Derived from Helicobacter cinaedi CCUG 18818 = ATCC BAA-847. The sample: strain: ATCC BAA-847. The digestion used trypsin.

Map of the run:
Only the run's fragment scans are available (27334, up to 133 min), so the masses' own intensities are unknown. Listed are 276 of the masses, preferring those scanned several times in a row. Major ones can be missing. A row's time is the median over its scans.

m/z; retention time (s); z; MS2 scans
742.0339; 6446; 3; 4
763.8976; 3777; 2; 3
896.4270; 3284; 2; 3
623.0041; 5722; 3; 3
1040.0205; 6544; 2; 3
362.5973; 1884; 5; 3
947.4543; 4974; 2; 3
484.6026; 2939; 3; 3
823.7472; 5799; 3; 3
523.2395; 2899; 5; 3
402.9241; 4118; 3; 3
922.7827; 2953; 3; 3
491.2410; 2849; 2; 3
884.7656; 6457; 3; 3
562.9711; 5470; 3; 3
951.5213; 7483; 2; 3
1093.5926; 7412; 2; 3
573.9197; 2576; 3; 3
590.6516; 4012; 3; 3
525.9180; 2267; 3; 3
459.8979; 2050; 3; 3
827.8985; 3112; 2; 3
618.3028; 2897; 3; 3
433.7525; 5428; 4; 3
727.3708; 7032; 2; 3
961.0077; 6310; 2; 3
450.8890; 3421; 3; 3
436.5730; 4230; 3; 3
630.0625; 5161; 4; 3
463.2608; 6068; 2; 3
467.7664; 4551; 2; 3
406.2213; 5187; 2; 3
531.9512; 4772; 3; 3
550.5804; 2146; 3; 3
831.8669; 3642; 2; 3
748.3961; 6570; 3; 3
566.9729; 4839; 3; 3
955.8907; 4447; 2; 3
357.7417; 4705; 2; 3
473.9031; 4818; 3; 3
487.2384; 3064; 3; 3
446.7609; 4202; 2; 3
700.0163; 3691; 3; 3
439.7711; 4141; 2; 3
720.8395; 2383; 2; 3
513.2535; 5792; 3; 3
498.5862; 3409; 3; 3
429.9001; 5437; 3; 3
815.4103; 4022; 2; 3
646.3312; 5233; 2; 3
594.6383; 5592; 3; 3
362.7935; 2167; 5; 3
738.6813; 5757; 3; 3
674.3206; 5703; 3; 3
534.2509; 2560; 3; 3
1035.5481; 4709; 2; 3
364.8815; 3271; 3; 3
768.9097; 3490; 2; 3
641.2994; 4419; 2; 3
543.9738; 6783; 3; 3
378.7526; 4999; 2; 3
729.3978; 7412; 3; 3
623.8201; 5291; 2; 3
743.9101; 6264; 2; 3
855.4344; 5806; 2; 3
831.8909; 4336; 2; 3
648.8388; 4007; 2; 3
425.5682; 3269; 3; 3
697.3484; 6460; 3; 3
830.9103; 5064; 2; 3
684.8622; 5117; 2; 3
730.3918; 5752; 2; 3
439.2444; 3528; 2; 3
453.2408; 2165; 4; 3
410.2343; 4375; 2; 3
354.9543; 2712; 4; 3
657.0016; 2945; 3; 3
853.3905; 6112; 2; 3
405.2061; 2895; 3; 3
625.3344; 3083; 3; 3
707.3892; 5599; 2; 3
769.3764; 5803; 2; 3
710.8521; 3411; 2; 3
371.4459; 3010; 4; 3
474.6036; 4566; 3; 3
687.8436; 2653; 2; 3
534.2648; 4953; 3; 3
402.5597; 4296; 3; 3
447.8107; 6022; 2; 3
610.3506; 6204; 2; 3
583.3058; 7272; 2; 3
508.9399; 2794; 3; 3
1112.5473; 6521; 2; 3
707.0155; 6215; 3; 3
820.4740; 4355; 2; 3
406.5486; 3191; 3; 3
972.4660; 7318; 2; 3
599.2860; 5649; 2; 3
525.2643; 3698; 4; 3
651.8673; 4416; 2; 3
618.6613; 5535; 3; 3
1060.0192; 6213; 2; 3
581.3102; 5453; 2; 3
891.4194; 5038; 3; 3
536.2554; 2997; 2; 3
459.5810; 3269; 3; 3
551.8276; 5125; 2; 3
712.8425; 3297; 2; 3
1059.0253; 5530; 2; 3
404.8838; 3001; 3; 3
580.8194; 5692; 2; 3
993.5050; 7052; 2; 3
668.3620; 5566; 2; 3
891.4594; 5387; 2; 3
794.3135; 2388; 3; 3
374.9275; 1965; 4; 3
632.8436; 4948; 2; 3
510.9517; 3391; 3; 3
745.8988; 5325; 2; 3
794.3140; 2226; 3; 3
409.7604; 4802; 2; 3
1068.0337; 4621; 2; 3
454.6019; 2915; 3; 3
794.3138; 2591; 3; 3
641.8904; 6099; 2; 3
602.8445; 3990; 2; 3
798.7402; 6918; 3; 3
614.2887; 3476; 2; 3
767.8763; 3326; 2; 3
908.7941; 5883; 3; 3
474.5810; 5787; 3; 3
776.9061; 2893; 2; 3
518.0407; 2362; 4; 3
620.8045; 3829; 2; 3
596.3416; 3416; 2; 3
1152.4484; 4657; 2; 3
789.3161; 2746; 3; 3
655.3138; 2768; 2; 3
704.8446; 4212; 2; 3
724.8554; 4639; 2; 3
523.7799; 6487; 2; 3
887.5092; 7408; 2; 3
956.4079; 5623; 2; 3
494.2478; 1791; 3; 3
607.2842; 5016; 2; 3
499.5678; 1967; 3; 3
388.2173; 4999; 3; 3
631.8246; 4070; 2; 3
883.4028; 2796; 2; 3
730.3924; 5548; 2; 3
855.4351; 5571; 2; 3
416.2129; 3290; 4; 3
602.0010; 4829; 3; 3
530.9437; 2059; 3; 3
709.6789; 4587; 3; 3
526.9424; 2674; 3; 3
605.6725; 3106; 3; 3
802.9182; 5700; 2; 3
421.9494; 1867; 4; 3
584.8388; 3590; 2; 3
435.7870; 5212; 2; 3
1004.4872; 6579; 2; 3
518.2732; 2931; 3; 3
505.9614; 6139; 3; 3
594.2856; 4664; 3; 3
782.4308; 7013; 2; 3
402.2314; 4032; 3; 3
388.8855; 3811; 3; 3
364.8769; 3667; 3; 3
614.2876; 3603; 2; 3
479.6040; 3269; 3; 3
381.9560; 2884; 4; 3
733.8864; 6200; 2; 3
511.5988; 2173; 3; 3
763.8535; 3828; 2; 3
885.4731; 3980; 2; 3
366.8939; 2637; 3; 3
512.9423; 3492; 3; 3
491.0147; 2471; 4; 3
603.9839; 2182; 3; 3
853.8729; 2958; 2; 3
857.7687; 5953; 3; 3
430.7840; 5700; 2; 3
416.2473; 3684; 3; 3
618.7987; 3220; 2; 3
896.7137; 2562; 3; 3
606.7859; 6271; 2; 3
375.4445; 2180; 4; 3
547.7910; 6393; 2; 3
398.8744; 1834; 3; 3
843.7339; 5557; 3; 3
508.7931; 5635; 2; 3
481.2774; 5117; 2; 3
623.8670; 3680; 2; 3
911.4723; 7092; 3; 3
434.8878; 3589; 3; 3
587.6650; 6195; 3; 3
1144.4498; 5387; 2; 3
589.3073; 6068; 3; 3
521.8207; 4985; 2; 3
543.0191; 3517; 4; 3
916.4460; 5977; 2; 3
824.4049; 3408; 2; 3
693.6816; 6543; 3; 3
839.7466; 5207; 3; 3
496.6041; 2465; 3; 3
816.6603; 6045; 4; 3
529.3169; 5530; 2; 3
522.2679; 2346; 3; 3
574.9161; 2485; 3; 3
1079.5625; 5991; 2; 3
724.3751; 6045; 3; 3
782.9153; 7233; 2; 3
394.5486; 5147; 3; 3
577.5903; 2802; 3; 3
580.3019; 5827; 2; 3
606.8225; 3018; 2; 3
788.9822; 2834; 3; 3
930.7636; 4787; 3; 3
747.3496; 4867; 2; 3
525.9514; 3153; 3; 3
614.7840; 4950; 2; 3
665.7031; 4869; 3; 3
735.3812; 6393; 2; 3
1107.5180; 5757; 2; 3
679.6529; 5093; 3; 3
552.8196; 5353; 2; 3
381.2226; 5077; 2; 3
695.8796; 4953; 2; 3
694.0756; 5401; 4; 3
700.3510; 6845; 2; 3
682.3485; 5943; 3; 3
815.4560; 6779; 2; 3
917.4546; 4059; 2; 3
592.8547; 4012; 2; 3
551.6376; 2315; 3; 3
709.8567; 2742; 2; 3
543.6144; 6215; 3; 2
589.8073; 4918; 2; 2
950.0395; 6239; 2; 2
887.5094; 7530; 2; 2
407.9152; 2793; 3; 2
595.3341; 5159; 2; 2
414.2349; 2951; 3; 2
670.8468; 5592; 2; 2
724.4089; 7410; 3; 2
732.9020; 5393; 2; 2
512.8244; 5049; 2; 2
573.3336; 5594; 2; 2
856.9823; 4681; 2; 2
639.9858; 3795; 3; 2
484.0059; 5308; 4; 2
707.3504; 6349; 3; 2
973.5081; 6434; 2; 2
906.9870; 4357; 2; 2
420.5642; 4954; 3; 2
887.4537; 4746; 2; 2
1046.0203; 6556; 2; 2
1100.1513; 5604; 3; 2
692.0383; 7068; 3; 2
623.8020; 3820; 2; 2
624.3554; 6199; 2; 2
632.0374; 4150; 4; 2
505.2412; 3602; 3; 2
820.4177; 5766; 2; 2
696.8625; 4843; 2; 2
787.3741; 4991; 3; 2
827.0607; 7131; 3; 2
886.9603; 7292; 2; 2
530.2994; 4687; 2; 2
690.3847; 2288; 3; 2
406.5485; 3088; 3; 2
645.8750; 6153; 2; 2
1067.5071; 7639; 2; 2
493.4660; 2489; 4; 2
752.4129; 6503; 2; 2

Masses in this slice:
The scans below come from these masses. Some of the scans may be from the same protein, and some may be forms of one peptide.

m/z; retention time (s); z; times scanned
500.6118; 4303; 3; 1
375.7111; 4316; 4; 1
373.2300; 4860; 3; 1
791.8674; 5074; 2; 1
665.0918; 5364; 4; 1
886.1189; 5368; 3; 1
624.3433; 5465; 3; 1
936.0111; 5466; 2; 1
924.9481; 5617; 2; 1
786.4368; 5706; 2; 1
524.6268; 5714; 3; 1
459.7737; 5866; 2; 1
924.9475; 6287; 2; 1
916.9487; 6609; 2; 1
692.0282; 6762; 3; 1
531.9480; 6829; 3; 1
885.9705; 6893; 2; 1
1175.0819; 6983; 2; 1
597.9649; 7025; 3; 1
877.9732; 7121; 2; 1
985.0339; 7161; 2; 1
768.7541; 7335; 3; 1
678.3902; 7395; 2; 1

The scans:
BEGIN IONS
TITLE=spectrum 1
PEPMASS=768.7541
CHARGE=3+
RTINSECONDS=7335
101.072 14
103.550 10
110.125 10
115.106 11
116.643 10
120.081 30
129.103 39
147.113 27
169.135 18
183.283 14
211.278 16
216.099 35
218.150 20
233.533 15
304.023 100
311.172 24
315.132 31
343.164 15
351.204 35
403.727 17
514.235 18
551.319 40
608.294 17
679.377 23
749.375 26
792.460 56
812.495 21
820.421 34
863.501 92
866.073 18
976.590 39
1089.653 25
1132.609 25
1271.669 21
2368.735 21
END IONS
Plausible peptides:
1. LSQENSLKN(+0.98)EALLALQSLGFK: 50%
2. LSQEN(+0.98)SLKNEALLALQSLGFK: 40%
Protein: Holliday junction branch migration complex subunit RuvA (ruvA, A0AAI8MQ75)
Ion assignments for the first candidate: y1 (147.113) | y3 (351.204) | y5 (551.319) | y6 (679.377) | y7 (792.460) | y8 (863.501) | y9 (976.590) | y10 (1089.653) | b11++ (608.294) | y1-H2O (129.103) | b3-H2O (311.172) | int. SQ (216.099) | imm(Q) (101.072) | imm(F) (120.081)

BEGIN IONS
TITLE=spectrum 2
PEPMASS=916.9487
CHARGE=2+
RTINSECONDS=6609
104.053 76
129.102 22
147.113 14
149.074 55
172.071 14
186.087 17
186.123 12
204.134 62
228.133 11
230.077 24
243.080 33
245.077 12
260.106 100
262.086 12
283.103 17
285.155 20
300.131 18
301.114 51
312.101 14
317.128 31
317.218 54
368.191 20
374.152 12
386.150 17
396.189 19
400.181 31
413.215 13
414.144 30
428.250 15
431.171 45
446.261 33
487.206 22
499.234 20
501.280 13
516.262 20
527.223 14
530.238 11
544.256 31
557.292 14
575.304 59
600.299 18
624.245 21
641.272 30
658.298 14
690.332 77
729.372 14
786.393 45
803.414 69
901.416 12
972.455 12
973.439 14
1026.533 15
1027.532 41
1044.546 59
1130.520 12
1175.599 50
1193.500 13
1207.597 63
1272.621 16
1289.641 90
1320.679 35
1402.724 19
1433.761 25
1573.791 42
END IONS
Plausible peptides:
1. MQGNINMQLLDEELGK: 99%
Protein: Uncharacterized protein (HCBAA847_0965, A0AAI8QGZ6)
Ion assignments: y1 (147.113) | y2 (204.134) | y3 (317.218) | y4 (446.261) | y5 (575.304) | y6 (690.332) | y7 (803.414) | y10 (1175.599) | y11 (1289.641) | y12 (1402.724) | y14 (1573.791) | b2 (260.106) | b3 (317.128) | b4 (431.171) | b5 (544.256) | b6 (658.298) | y1-H2O (129.102) | y2-H2O (186.123) | y4-H2O (428.250) | y5-H2O (557.292) | y7-NH3 (786.393) | y9-NH3 (1027.532) | y11-NH3 (1272.621) | b2-NH3 (243.080) | b4-NH3 (414.144) | b5-NH3 (527.223) | b6-NH3 (641.272) | a5 (516.262) | int. GN (172.071) | int. QG (186.087) | int. NI (228.133) | int. DE (245.077) | int. GNI (285.155) | int. QGN (300.131) | int. NMQ (374.152) | int. QGNI (413.215) | int. LDEE (487.206) | imm(M) (104.053)

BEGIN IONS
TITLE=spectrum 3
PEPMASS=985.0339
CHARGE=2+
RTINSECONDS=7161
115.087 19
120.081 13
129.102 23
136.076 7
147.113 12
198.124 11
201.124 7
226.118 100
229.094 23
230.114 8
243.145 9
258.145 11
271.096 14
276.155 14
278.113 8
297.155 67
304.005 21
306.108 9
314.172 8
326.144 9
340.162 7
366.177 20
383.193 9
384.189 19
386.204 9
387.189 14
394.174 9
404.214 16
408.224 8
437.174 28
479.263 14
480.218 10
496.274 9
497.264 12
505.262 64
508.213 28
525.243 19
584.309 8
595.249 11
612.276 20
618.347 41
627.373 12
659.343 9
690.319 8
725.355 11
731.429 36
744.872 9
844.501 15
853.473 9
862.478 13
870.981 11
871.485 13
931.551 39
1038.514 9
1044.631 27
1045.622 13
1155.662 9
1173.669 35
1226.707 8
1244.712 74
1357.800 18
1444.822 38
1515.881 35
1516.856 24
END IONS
Plausible peptides:
1. GGNPQASIAELSLLLTQEK: 99%
Protein: TPR repeat-containing protein (HCBAA847_1210, A0AAI8QH62)
Ion assignments: y1 (147.113) | y2 (276.155) | y3 (404.214) | y4 (505.262) | y5 (618.347) | y6 (731.429) | y7 (844.501) | y8 (931.551) | y9 (1044.631) | y10 (1173.669) | y11 (1244.712) | y12 (1357.800) | y13 (1444.822) | y14 (1515.881) | y16++ (870.981) | b3 (229.094) | b4 (326.144) | b6 (525.243) | b7 (612.276) | b8 (725.355) | b11 (1038.514) | y1-H2O (129.102) | y2-H2O (258.145) | y3-H2O (386.204) | y3-NH3 (387.189) | y10-H2O (1155.662) | y11-H2O (1226.707) | y16-NH3++ (862.478) | b5-NH3 (437.174) | b6-NH3 (508.213) | b7-NH3 (595.249) | int. PQ-CO (198.124) | int. SI (201.124) | int. PQ (226.118) | int. TQ (230.114) | int. PQA (297.155) | int. IAE (314.172) | int. NPQ (340.162) | int. PQAS (384.189) | y16++ iso1 (871.485)

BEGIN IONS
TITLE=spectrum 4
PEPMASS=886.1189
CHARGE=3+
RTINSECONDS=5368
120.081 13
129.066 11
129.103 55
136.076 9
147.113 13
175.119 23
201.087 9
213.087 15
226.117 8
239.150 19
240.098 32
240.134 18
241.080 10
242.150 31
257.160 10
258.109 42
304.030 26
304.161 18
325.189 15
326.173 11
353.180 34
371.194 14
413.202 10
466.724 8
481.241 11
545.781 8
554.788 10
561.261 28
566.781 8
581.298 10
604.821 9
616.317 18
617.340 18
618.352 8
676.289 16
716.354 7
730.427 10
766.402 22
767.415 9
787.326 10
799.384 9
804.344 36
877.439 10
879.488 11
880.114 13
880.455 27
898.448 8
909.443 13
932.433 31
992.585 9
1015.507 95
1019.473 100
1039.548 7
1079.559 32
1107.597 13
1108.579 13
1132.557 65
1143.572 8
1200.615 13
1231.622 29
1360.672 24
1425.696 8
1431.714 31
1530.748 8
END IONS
Plausible peptides:
1. EQLQKPDISSVAEVISKQDQEER: 99%
Protein: Uncharacterized protein (HCBAA847_0965, A0AAI8QGZ6)
Ion assignments: y1 (175.119) | y2 (304.161) | y4 (561.261) | y5 (676.289) | y6 (804.344) | y7 (932.433) | y7++ (466.724) | y8 (1019.473) | y9 (1132.557) | y9++ (566.781) | y10 (1231.622) | y10++ (616.317) | y11 (1360.672) | y12 (1431.714) | y12++ (716.354) | y13 (1530.748) | y18++ (1015.507) | y19++ (1079.559) | y20++ (1143.572) | b2 (258.109) | b3 (371.194) | b9 (1039.548) | b13 (1425.696) | y6-NH3 (787.326) | b2-H2O (240.098) | b2-NH3 (241.080) | b3-H2O (353.180) | b4-H2O (481.241) | b10-H2O (1108.579) | b10-H2O++ (554.788) | b11-NH3++ (604.821) | parent-H2O+++ (880.114) | parent-NH3+++ (880.455) | int. AE (201.087) | int. PD (213.087) | int. QL (242.150) | int. QK (257.160) | int. PDIS (413.202)

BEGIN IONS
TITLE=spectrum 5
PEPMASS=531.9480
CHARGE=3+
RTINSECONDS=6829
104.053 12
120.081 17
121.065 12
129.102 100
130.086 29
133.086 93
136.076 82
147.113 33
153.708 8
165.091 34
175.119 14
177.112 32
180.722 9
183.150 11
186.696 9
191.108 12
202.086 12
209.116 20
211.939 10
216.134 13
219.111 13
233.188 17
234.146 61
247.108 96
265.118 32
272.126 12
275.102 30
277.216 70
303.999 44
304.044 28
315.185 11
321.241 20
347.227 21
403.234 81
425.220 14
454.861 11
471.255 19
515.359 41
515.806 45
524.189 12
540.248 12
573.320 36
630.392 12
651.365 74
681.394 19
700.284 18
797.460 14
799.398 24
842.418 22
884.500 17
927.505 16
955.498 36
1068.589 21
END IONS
Plausible peptides:
1. EYGVDLRDWILSK: 99%
Protein: Uncharacterized protein (HCBAA847_0965, A0AAI8QGZ6)
Ion assignments: y1 (147.113) | y2 (234.146) | y3 (347.227) | y8++ (515.806) | y9++ (573.320) | y11++ (651.365) | y1-H2O (129.102) | y1-NH3 (130.086) | y2-H2O (216.134) | y5-NH3++ (315.185) | b2-H2O (275.102) | a2 (265.118) | int. GVD (272.126) | imm(Y) (136.076)

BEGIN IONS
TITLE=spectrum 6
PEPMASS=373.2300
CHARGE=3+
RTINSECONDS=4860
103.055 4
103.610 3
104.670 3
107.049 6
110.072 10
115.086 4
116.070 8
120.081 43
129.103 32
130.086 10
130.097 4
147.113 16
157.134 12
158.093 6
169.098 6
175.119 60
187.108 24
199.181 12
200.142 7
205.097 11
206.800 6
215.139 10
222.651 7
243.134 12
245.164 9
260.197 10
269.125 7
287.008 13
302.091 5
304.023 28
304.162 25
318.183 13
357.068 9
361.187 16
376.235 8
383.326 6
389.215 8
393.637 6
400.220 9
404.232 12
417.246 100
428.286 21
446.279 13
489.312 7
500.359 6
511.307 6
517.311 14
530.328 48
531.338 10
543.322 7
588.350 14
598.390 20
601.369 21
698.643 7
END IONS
Plausible peptides:
1. AKGFIAILER: 99%
Protein: Uncharacterized protein (HCBAA847_0965, A0AAI8QGZ6)
Ion assignments: y1 (175.119) | y2 (304.162) | y3 (417.246) | y4 (530.328) | y5 (601.369) | b2 (200.142) | b4 (404.232) | b5 (517.311) | b6 (588.350) | y1-NH3 (158.093) | y3-NH3 (400.220) | b3-H2O++ (120.081) | a4 (376.235) | int. GF (205.097) | int. LE-CO (215.139) | int. LE (243.134) | int. GFI (318.183) | int. GFIA (389.215) | int. KGFI (446.279)

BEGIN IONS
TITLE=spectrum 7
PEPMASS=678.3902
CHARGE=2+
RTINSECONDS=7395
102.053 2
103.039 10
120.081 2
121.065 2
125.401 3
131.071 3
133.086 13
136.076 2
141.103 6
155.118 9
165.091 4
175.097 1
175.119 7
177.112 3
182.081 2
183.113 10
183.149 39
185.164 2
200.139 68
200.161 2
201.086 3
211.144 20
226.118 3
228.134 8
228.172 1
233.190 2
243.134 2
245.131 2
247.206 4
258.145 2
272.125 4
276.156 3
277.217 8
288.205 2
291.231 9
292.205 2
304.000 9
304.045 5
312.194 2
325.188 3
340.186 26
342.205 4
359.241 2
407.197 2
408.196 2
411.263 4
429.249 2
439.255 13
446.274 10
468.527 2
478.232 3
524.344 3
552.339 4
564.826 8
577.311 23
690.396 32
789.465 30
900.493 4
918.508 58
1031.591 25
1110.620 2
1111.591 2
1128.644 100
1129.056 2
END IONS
Plausible peptides:
1. NIPLEVLMSALR: 99%
Protein: TPR repeat-containing protein (HCBAA847_1210, A0AAI8QH62)
Ion assignments: y1 (175.119) | y2 (288.205) | y3 (359.241) | y4 (446.274) | y5 (577.311) | y6 (690.396) | y7 (789.465) | y8 (918.508) | y9 (1031.591) | y10 (1128.644) | y10++ (564.826) | b2 (228.134) | b3 (325.188) | y4-NH3 (429.249) | y8-H2O (900.493) | a2 (200.139) | int. IP-CO (183.149) | int. IP (211.144) | int. LE (243.134) | int. LM (245.131) | int. PLE (340.186) | int. LEV (342.205) | int. PLEV (439.255) | int. PLEVL (552.339)

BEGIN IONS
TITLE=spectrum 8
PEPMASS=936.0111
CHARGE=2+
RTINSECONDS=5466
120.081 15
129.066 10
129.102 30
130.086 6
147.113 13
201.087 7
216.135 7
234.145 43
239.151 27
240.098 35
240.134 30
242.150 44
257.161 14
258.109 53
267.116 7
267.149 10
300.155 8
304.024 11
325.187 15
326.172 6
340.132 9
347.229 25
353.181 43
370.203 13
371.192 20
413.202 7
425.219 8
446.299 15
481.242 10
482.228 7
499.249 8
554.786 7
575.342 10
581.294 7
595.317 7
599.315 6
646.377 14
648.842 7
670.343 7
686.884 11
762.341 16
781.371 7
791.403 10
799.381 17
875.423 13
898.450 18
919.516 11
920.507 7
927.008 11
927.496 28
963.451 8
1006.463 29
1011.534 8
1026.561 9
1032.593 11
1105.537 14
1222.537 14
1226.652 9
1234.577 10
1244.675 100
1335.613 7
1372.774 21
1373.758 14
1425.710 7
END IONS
Compared with scan 4, this peptide measures about 785.33 Da lighter. Shared peaks include that scan's b2, b3 and b13. Shifted by that mass: that scan's y8 to 234.145 (y2 here), y9 to 347.229 (y3 here), y10 to 446.299 (y4 here), y11 to 575.342 (y5 here), y12 to 646.377 (y6 here).
Plausible peptides:
1. EQLQKPDISSVAEVISK: 99%
Protein: Uncharacterized protein (HCBAA847_0965, A0AAI8QGZ6)
Ion assignments: y1 (147.113) | y2 (234.145) | y3 (347.229) | y4 (446.299) | y5 (575.342) | y6 (646.377) | y9 (919.516) | y10 (1032.593) | y12 (1244.675) | y13 (1372.774) | y13++ (686.884) | b2 (258.109) | b3 (371.192) | b4 (499.249) | b12++ (648.842) | b13 (1425.710) | y1-H2O (129.102) | y1-NH3 (130.086) | y2-H2O (216.135) | y12-H2O (1226.652) | b2-H2O (240.098) | b3-H2O (353.181) | b4-H2O (481.242) | b4-NH3 (482.228) | b10-H2O++ (554.786) | parent-H2O++ (927.008) | parent-NH3++ (927.496) | int. AE (201.087) | int. QL (242.150) | int. QK (257.161) | int. VAE (300.155) | int. PDI (326.172) | int. PDIS (413.202)
Apparently also in the isolation window: FFDNDEVMIENNETR [z=2] - y6 (762.341) | y7 (875.423) | y8 (1006.463) | y9 (1105.537) | y10 (1234.577)

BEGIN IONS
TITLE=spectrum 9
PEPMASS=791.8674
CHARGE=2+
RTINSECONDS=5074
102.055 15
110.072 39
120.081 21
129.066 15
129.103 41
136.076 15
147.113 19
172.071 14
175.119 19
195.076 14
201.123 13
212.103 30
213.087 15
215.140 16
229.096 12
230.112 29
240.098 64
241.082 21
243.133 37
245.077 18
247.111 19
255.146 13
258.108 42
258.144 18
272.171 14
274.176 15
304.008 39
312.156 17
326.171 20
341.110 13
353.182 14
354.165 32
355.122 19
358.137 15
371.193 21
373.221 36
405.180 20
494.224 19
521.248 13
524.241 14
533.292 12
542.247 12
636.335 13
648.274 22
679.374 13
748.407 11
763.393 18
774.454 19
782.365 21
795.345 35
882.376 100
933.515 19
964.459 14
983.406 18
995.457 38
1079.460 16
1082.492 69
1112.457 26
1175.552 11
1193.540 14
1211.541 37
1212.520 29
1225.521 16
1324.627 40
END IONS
Plausible peptides:
1. QELESLSFC(+57.02)DTPR with an M+1 precursor: 99%
Protein: TPR repeat-containing protein (HCBAA847_1210, A0AAI8QH62)
Ion assignments: y1 (175.119) | y2 (272.171) | y3 (373.221) | y5 (648.274) | y6 (795.345) | y7 (882.376) | y8 (995.457) | y9 (1082.492) | y10 (1211.541) | y11 (1324.627) | b2 (258.108) | b3 (371.193) | y2-NH3 (255.146) | y10-H2O (1193.540) | b2-H2O (240.098) | b2-NH3 (241.082) | b3-H2O (353.182) | b3-NH3 (354.165) | a2 (230.112) | parent-H2O++ (782.365) | int. SL (201.123) | int. EL-CO (215.140) | int. EL (243.133) | imm(E) (102.055) | imm(F) (120.081)

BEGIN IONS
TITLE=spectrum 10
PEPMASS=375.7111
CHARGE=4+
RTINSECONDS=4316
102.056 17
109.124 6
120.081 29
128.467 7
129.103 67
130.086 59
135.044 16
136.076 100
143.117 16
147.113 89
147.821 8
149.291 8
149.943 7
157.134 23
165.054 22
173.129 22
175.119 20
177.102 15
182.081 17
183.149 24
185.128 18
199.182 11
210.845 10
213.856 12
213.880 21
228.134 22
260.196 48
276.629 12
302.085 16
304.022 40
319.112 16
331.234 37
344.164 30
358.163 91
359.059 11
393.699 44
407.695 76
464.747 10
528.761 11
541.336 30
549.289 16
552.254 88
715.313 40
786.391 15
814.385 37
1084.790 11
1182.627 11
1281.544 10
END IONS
Plausible peptides:
1. EREHYVIEIALK: 99%
Protein: Uncharacterized protein (HCBAA847_0965, A0AAI8QGZ6)
Ion assignments: y1 (147.113) | y2 (260.196) | y3 (331.234) | b4 (552.254) | b4++ (276.629) | b5 (715.313) | b5++ (358.163) | b6 (814.385) | b6++ (407.695) | b8++ (528.761) | y1-H2O (129.103) | y1-NH3 (130.086) | a1 (102.056) | a6 (786.391) | int. IA-CO (157.134) | int. IA (185.128) | imm(Y) (136.076)

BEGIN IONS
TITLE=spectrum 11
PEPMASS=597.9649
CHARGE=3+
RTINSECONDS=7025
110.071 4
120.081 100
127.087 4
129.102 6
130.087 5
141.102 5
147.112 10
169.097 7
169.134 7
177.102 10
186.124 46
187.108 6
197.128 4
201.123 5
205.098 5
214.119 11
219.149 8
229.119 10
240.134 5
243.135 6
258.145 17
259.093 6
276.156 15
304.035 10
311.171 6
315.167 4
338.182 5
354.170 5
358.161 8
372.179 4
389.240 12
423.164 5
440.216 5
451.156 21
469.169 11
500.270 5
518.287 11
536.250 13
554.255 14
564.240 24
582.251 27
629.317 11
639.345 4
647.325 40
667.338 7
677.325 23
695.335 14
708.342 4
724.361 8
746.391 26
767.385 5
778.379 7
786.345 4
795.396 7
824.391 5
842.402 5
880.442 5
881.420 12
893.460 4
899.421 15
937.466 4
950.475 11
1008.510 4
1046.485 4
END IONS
Plausible peptides:
1. EDSHLLFGFVEEIEK: 99%
Protein: Holliday junction branch migration complex subunit RuvA (ruvA, A0AAI8MQ75)
Ion assignments: y1 (147.112) | y2 (276.156) | y3 (389.240) | y4 (518.287) | y5 (647.325) | y6 (746.391) | y7 (893.460) | y8 (950.475) | b4 (469.169) | b5 (582.251) | b6 (695.335) | b7 (842.402) | b8 (899.421) | b9 (1046.485) | y1-H2O (129.102) | y1-NH3 (130.087) | y2-H2O (258.145) | y4-H2O (500.270) | y5-H2O (629.317) | b4-H2O (451.156) | b5-H2O (564.240) | b6-H2O (677.325) | b7-H2O (824.391) | b8-H2O (881.420) | a5 (554.255) | a6 (667.338) | int. FG-CO (177.102) | int. VE-CO (201.123) | int. FG (205.098) | int. VE (229.119) | int. EI (243.135) | int. EE (259.093) | int. SHL (338.182) | int. VEE (358.161) | imm(H) (110.071) | imm(F) (120.081)

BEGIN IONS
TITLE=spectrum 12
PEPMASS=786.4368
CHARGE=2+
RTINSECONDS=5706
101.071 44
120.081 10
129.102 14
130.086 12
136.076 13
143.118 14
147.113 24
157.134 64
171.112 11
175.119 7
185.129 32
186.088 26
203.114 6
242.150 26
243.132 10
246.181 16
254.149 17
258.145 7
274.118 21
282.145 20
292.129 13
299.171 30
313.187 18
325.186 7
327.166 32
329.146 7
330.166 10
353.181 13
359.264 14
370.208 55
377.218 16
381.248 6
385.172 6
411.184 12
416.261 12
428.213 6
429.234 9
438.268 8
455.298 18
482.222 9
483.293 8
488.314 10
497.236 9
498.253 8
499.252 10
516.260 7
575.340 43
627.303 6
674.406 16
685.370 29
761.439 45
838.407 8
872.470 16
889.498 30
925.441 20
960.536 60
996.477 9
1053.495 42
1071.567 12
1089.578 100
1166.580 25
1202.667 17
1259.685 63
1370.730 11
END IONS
Plausible peptides:
1. ALQGIEAQSVSELVK: 99%
Protein: Holliday junction branch migration complex subunit RuvA (ruvA, A0AAI8MQ75)
Ion assignments: y1 (147.113) | y2 (246.181) | y3 (359.264) | y5 (575.340) | y6 (674.406) | y7 (761.439) | y8 (889.498) | y9 (960.536) | y10 (1089.578) | y11 (1202.667) | y12 (1259.685) | b2 (185.129) | b3 (313.187) | b4 (370.208) | b5 (483.293) | y1-H2O (129.102) | y1-NH3 (130.086) | y8-NH3 (872.470) | y10-H2O (1071.567) | y13-H2O++ (685.370) | b4-NH3 (353.181) | a2 (157.134) | a5 (455.298) | int. GI-CO (143.118) | int. GI (171.112) | int. QG (186.088) | int. LQ (242.150) | int. IE (243.132) | int. LQG (299.171) | int. EAQ (329.146) | int. SEL (330.166) | int. QGIE (428.213) | int. VSEL (429.234) | imm(Q) (101.071)

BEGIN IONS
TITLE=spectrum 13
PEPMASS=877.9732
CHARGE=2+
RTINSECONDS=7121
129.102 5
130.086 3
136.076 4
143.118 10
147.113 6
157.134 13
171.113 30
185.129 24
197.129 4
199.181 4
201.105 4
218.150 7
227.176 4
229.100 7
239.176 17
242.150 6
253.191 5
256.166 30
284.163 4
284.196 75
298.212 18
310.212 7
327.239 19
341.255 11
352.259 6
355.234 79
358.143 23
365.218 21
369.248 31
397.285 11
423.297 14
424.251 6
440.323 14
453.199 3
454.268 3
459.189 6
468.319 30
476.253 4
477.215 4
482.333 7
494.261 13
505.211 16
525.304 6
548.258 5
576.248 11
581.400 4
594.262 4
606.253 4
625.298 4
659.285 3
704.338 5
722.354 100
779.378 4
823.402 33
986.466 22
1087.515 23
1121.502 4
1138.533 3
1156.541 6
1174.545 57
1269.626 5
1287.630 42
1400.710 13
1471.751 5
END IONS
Plausible peptides:
1. VALAILSTYTPMEFAK: 99%
Protein: Holliday junction branch migration complex subunit RuvA (ruvA, A0AAI8MQ75)
Ion assignments: y1 (147.113) | y2 (218.150) | y3 (365.218) | y4 (494.261) | y5 (625.298) | y6 (722.354) | y7 (823.402) | y8 (986.466) | y9 (1087.515) | y10 (1174.545) | y11 (1287.630) | y12 (1400.710) | y13 (1471.751) | b2 (171.113) | b3 (284.196) | b4 (355.234) | b5 (468.319) | b6 (581.400) | y1-H2O (129.102) | y1-NH3 (130.086) | y4-H2O (476.253) | y6-H2O (704.338) | y10-H2O (1156.541) | y11-H2O (1269.626) | a2 (143.118) | a4 (327.239) | a5 (440.323) | int. AL-CO (157.134) | int. AL (185.129) | int. IL-CO (199.181) | int. PM-CO (201.105) | int. IL (227.176) | int. PM (229.100) | int. ALA (256.166) | int. LAI (298.212) | int. PME (358.143) | int. ALAI (369.248) | int. STYT (453.199) | int. TPME (459.189) | int. PMEF (505.211) | int. PMEFA (576.248) | imm(Y) (136.076)

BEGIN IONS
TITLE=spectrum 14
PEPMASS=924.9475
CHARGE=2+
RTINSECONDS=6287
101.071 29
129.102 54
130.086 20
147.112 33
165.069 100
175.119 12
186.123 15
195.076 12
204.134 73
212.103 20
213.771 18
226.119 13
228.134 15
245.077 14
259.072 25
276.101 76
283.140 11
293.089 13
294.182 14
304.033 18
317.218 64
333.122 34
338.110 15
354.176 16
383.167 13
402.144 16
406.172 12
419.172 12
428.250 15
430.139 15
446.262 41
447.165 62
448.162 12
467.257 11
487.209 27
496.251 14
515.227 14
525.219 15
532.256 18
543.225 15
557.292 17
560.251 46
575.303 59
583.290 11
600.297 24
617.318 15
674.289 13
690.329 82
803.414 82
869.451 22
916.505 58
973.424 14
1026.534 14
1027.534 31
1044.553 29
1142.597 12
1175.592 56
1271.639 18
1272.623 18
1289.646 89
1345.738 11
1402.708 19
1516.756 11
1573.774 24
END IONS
Compared with scan 2, this peptide measures about 16.00 Da heavier. Shared peaks include that scan's y4, y5, y6, y7, y10, y11, y12 and y14. Moved by the same mass: that scan's b2 to 276.101, b3 to 333.122, b4 to 447.165, b5 to 560.251, b6 to 674.289.
Plausible peptides:
1. M(+15.99)QGNINMQLLDEELGK: 99%
Protein: Uncharacterized protein (HCBAA847_0965, A0AAI8QGZ6)
Ion assignments: y1 (147.112) | y2 (204.134) | y3 (317.218) | y4 (446.262) | y5 (575.303) | y6 (690.329) | y7 (803.414) | y8 (916.505) | y9 (1044.553) | y10 (1175.592) | y11 (1289.646) | y12 (1402.708) | y13 (1516.756) | y14 (1573.774) | b2 (276.101) | b3 (333.122) | b4 (447.165) | b5 (560.251) | b6 (674.289) | y1-H2O (129.102) | y1-NH3 (130.086) | y2-H2O (186.123) | y4-H2O (428.250) | y5-H2O (557.292) | y9-H2O (1026.534) | y9-NH3 (1027.534) | y11-H2O (1271.639) | y11-NH3 (1272.623) | b2-CH4SO (212.103) | b2-NH3 (259.072) | b4-CH4SO (383.167) | b4-NH3 (430.139) | b5-CH4SO (496.251) | b5-NH3 (543.225) | a4 (419.172) | a5 (532.256) | int. NI (228.134) | int. DE (245.077) | imm(Q) (101.071)

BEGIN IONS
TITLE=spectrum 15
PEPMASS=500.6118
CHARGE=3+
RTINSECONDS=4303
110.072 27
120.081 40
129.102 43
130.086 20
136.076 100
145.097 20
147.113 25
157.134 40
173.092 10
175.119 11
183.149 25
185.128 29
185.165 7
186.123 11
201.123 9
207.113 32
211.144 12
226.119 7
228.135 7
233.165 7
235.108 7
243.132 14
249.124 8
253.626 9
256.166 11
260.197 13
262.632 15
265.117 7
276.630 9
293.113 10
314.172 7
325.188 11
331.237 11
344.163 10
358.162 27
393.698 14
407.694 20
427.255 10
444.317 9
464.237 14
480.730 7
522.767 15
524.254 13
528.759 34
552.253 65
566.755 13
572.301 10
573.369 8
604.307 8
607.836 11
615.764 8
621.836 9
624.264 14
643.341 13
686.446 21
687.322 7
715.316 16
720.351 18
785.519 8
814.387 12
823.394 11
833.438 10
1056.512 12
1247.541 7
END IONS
The same neutral mass as scan 10, at another charge and at about the same time. Recurring here: that scan's b5, b5++, b6, b6++, b8++, y1, y2 and y3.
Plausible peptides:
1. EREHYVIEIALK: 98%
Protein: Uncharacterized protein (HCBAA847_0965, A0AAI8QGZ6)
Ion assignments: y1 (147.113) | y2 (260.197) | y3 (331.237) | y4 (444.317) | y6 (686.446) | y7 (785.519) | y10++ (607.836) | b4 (552.253) | b4++ (276.630) | b5 (715.316) | b5++ (358.162) | b6 (814.387) | b6++ (407.694) | b7++ (464.237) | b8 (1056.512) | b8++ (528.759) | y1-H2O (129.102) | y1-NH3 (130.086) | a4 (524.254) | a5 (687.322) | int. IA-CO (157.134) | int. IA (185.128) | int. IE (243.132) | int. EIA (314.172) | int. IEIA (427.255) | imm(H) (110.072) | imm(Y) (136.076)

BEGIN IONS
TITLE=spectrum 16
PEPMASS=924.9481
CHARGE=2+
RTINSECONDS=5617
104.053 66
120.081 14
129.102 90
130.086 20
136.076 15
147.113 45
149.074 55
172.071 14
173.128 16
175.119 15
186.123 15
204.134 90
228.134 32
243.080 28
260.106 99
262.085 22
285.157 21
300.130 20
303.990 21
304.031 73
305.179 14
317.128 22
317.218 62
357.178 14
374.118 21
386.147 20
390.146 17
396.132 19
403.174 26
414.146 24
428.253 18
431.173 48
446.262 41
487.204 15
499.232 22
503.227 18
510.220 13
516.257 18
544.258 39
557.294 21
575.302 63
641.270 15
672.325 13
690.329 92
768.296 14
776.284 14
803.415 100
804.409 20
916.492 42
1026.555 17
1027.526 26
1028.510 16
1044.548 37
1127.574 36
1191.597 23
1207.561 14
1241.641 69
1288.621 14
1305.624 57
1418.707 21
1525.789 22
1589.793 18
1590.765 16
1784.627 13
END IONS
Same precursor as scan 14, but 11 min earlier. A modification may sit on another residue here, which would move the fragments between the two sites. Recurring here: that scan's y2, y3, y4, y5, y6, y7, y8 and y9.
Plausible peptides:
1. MQGNINM(+15.99)QLLDEELGK: 99%
Protein: Uncharacterized protein (HCBAA847_0965, A0AAI8QGZ6)
Ion assignments: y1 (147.113) | y2 (204.134) | y3 (317.218) | y4 (446.262) | y5 (575.302) | y6 (690.329) | y7 (803.415) | y8 (916.492) | y9 (1044.548) | y10 (1191.597) | y11 (1305.624) | y12 (1418.707) | y14 (1589.793) | b2 (260.106) | b3 (317.128) | b4 (431.173) | b5 (544.258) | y1-H2O (129.102) | y1-NH3 (130.086) | y2-H2O (186.123) | y4-H2O (428.253) | y5-H2O (557.294) | y6-H2O (672.325) | y9-H2O (1026.555) | y9-NH3 (1027.526) | y11-CH4SO (1241.641) | y11-NH3 (1288.621) | y14-CH4SO (1525.789) | b2-NH3 (243.080) | b4-NH3 (414.146) | b6-NH3 (641.270) | a4 (403.174) | a5 (516.257) | int. GN (172.071) | int. NI (228.134) | int. NM(+15.99) (262.085) | int. GNI (285.157) | int. QGN (300.130) | int. DEE (374.118) | int. NM(+15.99)Q (390.146) | int. LDEE (487.204) | int. INM(+15.99)Q (503.227) | imm(M) (104.053)

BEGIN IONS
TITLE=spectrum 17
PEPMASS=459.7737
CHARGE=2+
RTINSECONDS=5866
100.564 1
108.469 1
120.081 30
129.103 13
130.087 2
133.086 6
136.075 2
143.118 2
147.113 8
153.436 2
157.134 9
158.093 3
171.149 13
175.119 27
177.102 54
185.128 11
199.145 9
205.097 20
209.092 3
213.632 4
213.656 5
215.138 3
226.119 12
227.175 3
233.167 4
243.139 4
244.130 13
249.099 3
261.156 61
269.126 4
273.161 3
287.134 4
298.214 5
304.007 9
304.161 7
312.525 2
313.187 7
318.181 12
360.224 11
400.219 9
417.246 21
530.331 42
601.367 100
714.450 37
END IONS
Relative to scan 6, this peptide measures about 199.14 Da lighter. Shared peaks include that scan's y1, y2, y3, y4 and y5. Moved by the same mass: that scan's b4 to 205.097 (b2 here), b5 to 318.181 (b3 here).
Plausible peptides:
1. GFIAILER: 99%
Protein: Uncharacterized protein (HCBAA847_0965, A0AAI8QGZ6)
Ion assignments: y1 (175.119) | y2 (304.161) | y3 (417.246) | y4 (530.331) | y5 (601.367) | y6 (714.450) | b2 (205.097) | b3 (318.181) | y1-NH3 (158.093) | y2-NH3 (287.134) | y3-NH3 (400.219) | a2 (177.102) | int. IA-CO (157.134) | int. IA (185.128) | int. IL (227.175) | int. IAI (298.214) | imm(F) (120.081)

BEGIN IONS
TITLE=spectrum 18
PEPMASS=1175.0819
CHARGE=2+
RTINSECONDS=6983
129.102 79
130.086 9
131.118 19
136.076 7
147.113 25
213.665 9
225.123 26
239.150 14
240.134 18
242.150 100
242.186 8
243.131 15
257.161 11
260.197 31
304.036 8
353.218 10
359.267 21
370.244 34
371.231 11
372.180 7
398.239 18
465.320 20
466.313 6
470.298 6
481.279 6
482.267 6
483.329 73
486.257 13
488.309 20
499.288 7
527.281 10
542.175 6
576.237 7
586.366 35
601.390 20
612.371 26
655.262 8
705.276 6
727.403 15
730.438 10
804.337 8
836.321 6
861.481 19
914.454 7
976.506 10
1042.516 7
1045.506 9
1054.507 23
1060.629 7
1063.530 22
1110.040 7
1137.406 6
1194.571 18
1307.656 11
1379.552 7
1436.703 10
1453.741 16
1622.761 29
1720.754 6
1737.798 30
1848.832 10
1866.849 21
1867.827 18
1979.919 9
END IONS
Plausible peptides: unassigned

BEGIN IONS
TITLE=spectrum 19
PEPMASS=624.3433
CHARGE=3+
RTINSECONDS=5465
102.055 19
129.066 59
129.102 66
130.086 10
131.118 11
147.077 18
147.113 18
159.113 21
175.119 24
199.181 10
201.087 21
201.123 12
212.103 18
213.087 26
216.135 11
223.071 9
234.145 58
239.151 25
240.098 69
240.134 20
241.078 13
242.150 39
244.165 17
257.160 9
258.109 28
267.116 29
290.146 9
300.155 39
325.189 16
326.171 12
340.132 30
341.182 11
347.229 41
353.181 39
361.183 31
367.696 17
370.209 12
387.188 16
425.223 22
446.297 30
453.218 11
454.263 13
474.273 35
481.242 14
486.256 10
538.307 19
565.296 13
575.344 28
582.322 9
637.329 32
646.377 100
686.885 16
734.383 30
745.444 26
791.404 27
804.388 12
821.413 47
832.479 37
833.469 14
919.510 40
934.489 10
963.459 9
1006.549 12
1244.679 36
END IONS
Same neutral mass as scan 8, at another charge and at about the same time. Shared peaks include that scan's y2, y3, y4, y5, y6, y9, y12 and y13++.
Plausible peptides:
1. EQLQKPDISSVAEVISK: 99%
Protein: Uncharacterized protein (HCBAA847_0965, A0AAI8QGZ6)
Ion assignments: y1 (147.113) | y2 (234.145) | y3 (347.229) | y4 (446.297) | y5 (575.344) | y6 (646.377) | y7 (745.444) | y8 (832.479) | y9 (919.510) | y12 (1244.679) | y13++ (686.885) | b2 (258.109) | y1-H2O (129.102) | y1-NH3 (130.086) | y2-H2O (216.135) | b2-H2O (240.098) | b3-H2O (353.181) | b4-H2O (481.242) | b7-H2O (821.413) | a1 (102.055) | int. AE (201.087) | int. IS (201.123) | int. PD (213.087) | int. QL (242.150) | int. QK (257.160) | int. VAE (300.155) | int. PDI (326.171) | int. KPD (341.182) | int. QLQ (370.209) | int. SVAE (387.188) | int. KPDI (454.263)

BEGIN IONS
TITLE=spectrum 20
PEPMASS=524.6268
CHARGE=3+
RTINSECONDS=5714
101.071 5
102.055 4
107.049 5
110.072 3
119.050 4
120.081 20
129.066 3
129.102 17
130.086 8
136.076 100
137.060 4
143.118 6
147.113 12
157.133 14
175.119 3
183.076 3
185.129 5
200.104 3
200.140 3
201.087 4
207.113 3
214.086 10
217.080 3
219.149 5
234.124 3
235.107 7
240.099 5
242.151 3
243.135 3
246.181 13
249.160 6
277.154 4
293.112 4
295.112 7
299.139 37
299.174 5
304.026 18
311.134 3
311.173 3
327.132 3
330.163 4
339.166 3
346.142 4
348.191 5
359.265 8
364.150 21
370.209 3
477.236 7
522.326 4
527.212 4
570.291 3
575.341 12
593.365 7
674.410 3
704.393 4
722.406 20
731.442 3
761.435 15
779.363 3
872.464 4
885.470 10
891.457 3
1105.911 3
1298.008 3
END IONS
Same neutral mass as scan 12, at another charge and at about the same time. The peaks in common include that scan's b2, b4, y1, y2, y3, y5, y6 and y7.
Plausible peptides:
1. ALQGIEAQSVSELVK: 99%
Protein: Holliday junction branch migration complex subunit RuvA (ruvA, A0AAI8MQ75)
Ion assignments: y1 (147.113) | y2 (246.181) | y3 (359.265) | y5 (575.341) | y6 (674.410) | y7 (761.435) | b2 (185.129) | b4 (370.209) | y1-H2O (129.102) | y1-NH3 (130.086) | a2 (157.133) | imm(Q) (101.071) | imm(E) (102.055)

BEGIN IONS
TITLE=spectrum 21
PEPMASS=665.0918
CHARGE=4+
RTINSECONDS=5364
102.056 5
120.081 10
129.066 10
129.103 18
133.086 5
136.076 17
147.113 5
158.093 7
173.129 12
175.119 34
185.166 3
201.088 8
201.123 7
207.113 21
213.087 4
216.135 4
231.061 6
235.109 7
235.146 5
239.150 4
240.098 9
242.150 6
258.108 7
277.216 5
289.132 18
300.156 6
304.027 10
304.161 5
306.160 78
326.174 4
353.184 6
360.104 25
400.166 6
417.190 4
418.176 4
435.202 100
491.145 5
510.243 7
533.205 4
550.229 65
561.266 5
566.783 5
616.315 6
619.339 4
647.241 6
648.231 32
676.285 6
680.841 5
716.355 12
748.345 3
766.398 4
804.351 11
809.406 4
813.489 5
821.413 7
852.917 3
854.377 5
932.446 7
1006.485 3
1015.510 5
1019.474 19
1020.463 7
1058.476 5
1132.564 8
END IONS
Plausible peptides:
1. EQLQKPDISSVAEVISKQDQEER with an M+1 precursor: 99%
Protein: Uncharacterized protein (HCBAA847_0965, A0AAI8QGZ6)
Ion assignments: y1 (175.119) | y2 (304.161) | y4 (561.266) | y5 (676.285) | y6 (804.351) | y7 (932.446) | y8 (1019.474) | y8++ (510.243) | y9 (1132.564) | y9++ (566.783) | y10++ (616.315) | y11++ (680.841) | y12++ (716.355) | y14++ (809.406) | y15++ (852.917) | y18++ (1015.510) | b2 (258.108) | y1-NH3 (158.093) | y18-H2O++ (1006.485) | b2-H2O (240.098) | b3-H2O (353.184) | b7-H2O (821.413) | a1 (102.056) | int. VAE (300.156)

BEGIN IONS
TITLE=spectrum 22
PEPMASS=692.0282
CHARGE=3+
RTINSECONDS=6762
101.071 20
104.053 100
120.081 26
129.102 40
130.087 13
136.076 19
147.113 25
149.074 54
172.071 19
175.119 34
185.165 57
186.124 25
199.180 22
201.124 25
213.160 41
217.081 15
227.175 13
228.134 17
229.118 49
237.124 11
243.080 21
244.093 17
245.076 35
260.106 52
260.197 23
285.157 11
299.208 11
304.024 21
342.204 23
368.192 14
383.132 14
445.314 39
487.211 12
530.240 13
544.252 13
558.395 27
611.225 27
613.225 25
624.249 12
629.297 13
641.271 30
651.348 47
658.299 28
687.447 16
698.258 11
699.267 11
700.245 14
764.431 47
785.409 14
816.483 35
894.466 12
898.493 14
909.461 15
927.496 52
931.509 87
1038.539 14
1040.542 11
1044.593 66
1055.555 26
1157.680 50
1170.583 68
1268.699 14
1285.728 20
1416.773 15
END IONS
Compared with scan 2, this peptide measures about 241.18 Da heavier. Recurring here: that scan's b2, b5, b6 and y1. Moved by the same mass: scan 2's y2 to 445.314 (y4 here), y3 to 558.395 (y5 here), y4 to 687.447 (y6 here), y5 to 816.483 (y7 here), y6 to 931.509 (y8 here).
Plausible peptides:
1. MQGNINMQLLDEELGKLK: 99%
Protein: Uncharacterized protein (HCBAA847_0965, A0AAI8QGZ6)
Ion assignments: y1 (147.113) | y2 (260.197) | y4 (445.314) | y5 (558.395) | y6 (687.447) | y7 (816.483) | y8 (931.509) | y9 (1044.593) | y10 (1157.680) | y11 (1285.728) | y12 (1416.773) | b2 (260.106) | b5 (544.252) | b6 (658.299) | y1-H2O (129.102) | y1-NH3 (130.087) | y11-NH3 (1268.699) | b2-NH3 (243.080) | b6-NH3 (641.271) | int. GNI (285.157) | int. LGK (299.208) | int. LLD (342.204) | imm(Q) (101.071) | imm(M) (104.053)
Apparently also in the isolation window: VLDQYIFELSR [z=2] - y1 (175.119) | b2 (213.160) | y5 (651.348) | y6 (764.431) | y7 (927.496) | y8 (1055.555) | y9 (1170.583)

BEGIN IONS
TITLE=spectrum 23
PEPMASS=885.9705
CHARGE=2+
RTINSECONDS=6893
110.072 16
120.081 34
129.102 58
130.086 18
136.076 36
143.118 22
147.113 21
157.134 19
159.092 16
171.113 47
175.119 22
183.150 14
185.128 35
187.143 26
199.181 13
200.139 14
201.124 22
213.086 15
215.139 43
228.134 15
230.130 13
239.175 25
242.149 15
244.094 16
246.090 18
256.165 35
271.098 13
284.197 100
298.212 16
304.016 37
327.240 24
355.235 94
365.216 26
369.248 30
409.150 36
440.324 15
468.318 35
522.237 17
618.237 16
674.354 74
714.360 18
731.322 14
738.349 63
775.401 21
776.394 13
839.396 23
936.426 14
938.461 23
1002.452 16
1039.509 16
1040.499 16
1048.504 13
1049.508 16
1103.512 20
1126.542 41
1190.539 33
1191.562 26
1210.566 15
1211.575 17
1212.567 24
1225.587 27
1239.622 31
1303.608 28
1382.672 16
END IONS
Against scan 13, this peptide measures about 15.99 Da heavier. The peaks in common include that scan's b2, b3, b4, b5, y1 and y3. Shifted by that mass: that scan's y6 to 738.349, y7 to 839.396, y8 to 1002.452, y9 to 1103.512, y10 to 1190.539.
Plausible peptides:
1. VALAILSTYTPM(+15.99)EFAK: 99%
Protein: Holliday junction branch migration complex subunit RuvA (ruvA, A0AAI8MQ75)
Ion assignments: y1 (147.113) | y3 (365.216) | y6 (738.349) | y7 (839.396) | y8 (1002.452) | y9 (1103.512) | y10 (1190.539) | b2 (171.113) | b3 (284.197) | b4 (355.235) | b5 (468.318) | y1-H2O (129.102) | y1-NH3 (130.086) | y2-H2O (200.139) | y2-NH3 (201.124) | y6-CH4SO (674.354) | y7-CH4SO (775.401) | y8-CH4SO (938.461) | y9-CH4SO (1039.509) | y10-CH4SO (1126.542) | y11-CH4SO (1239.622) | a2 (143.118) | a4 (327.240) | a5 (440.324) | int. ALA (256.165) | int. LAI (298.212) | int. ALAI (369.248) | imm(F) (120.081) | imm(Y) (136.076)

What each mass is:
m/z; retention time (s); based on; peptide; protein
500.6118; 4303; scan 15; EREHYVIEIALK; Uncharacterized protein (A0AAI8QGZ6)
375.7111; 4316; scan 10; EREHYVIEIALK; Uncharacterized protein (A0AAI8QGZ6)
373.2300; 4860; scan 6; AKGFIAILER; Uncharacterized protein (A0AAI8QGZ6)
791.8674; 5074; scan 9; QELESLSFC(+57.02)DTPR with an M+1 precursor; TPR repeat-containing protein (A0AAI8QH62)
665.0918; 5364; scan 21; EQLQKPDISSVAEVISKQDQEER with an M+1 precursor; Uncharacterized protein (A0AAI8QGZ6)
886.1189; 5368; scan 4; EQLQKPDISSVAEVISKQDQEER; Uncharacterized protein (A0AAI8QGZ6)
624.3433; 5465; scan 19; EQLQKPDISSVAEVISK; Uncharacterized protein (A0AAI8QGZ6)
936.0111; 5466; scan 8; EQLQKPDISSVAEVISK; Uncharacterized protein (A0AAI8QGZ6)
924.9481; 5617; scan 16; MQGNINM(+15.99)QLLDEELGK; Uncharacterized protein (A0AAI8QGZ6)
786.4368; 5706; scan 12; ALQGIEAQSVSELVK; ruvA
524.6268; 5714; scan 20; ALQGIEAQSVSELVK; ruvA
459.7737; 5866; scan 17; GFIAILER; Uncharacterized protein (A0AAI8QGZ6)
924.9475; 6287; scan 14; M(+15.99)QGNINMQLLDEELGK; Uncharacterized protein (A0AAI8QGZ6)
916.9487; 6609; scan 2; MQGNINMQLLDEELGK; Uncharacterized protein (A0AAI8QGZ6)
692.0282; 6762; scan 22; MQGNINMQLLDEELGKLK; Uncharacterized protein (A0AAI8QGZ6)
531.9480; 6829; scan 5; EYGVDLRDWILSK; Uncharacterized protein (A0AAI8QGZ6)
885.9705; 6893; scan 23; VALAILSTYTPM(+15.99)EFAK; ruvA
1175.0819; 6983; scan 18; unassigned; -
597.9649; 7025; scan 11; EDSHLLFGFVEEIEK; ruvA
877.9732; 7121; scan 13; VALAILSTYTPMEFAK; ruvA
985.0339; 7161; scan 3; GGNPQASIAELSLLLTQEK; TPR repeat-containing protein (A0AAI8QH62)
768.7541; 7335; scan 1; LSQENSLKN(+0.98)EALLALQSLGFK (uncertain); ruvA
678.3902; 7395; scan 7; NIPLEVLMSALR; TPR repeat-containing protein (A0AAI8QH62)

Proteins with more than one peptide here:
- Scans 1, 11, 12, 13, 20 and 23: 4 peptides of Holliday junction branch migration complex subunit RuvA (ruvA, A0AAI8MQ75). These scans cover residues 56-70, 86-101, 147-167 and 174-188 of its 195 residues.
- Scans 2, 4, 5, 6, 8, 10, 14, 15, 16, 17, 19, 21 and 22: 8 peptides of Uncharacterized protein (HCBAA847_0965, A0AAI8QGZ6). These scans cover residues 1-18, 52-97 and 122-133 of its 375 residues.
- Scans 3, 7 and 9: 3 peptides of TPR repeat-containing protein (HCBAA847_1210, A0AAI8QH62). These scans cover residues 89-107, 376-388 and 419-430 of its 544 residues.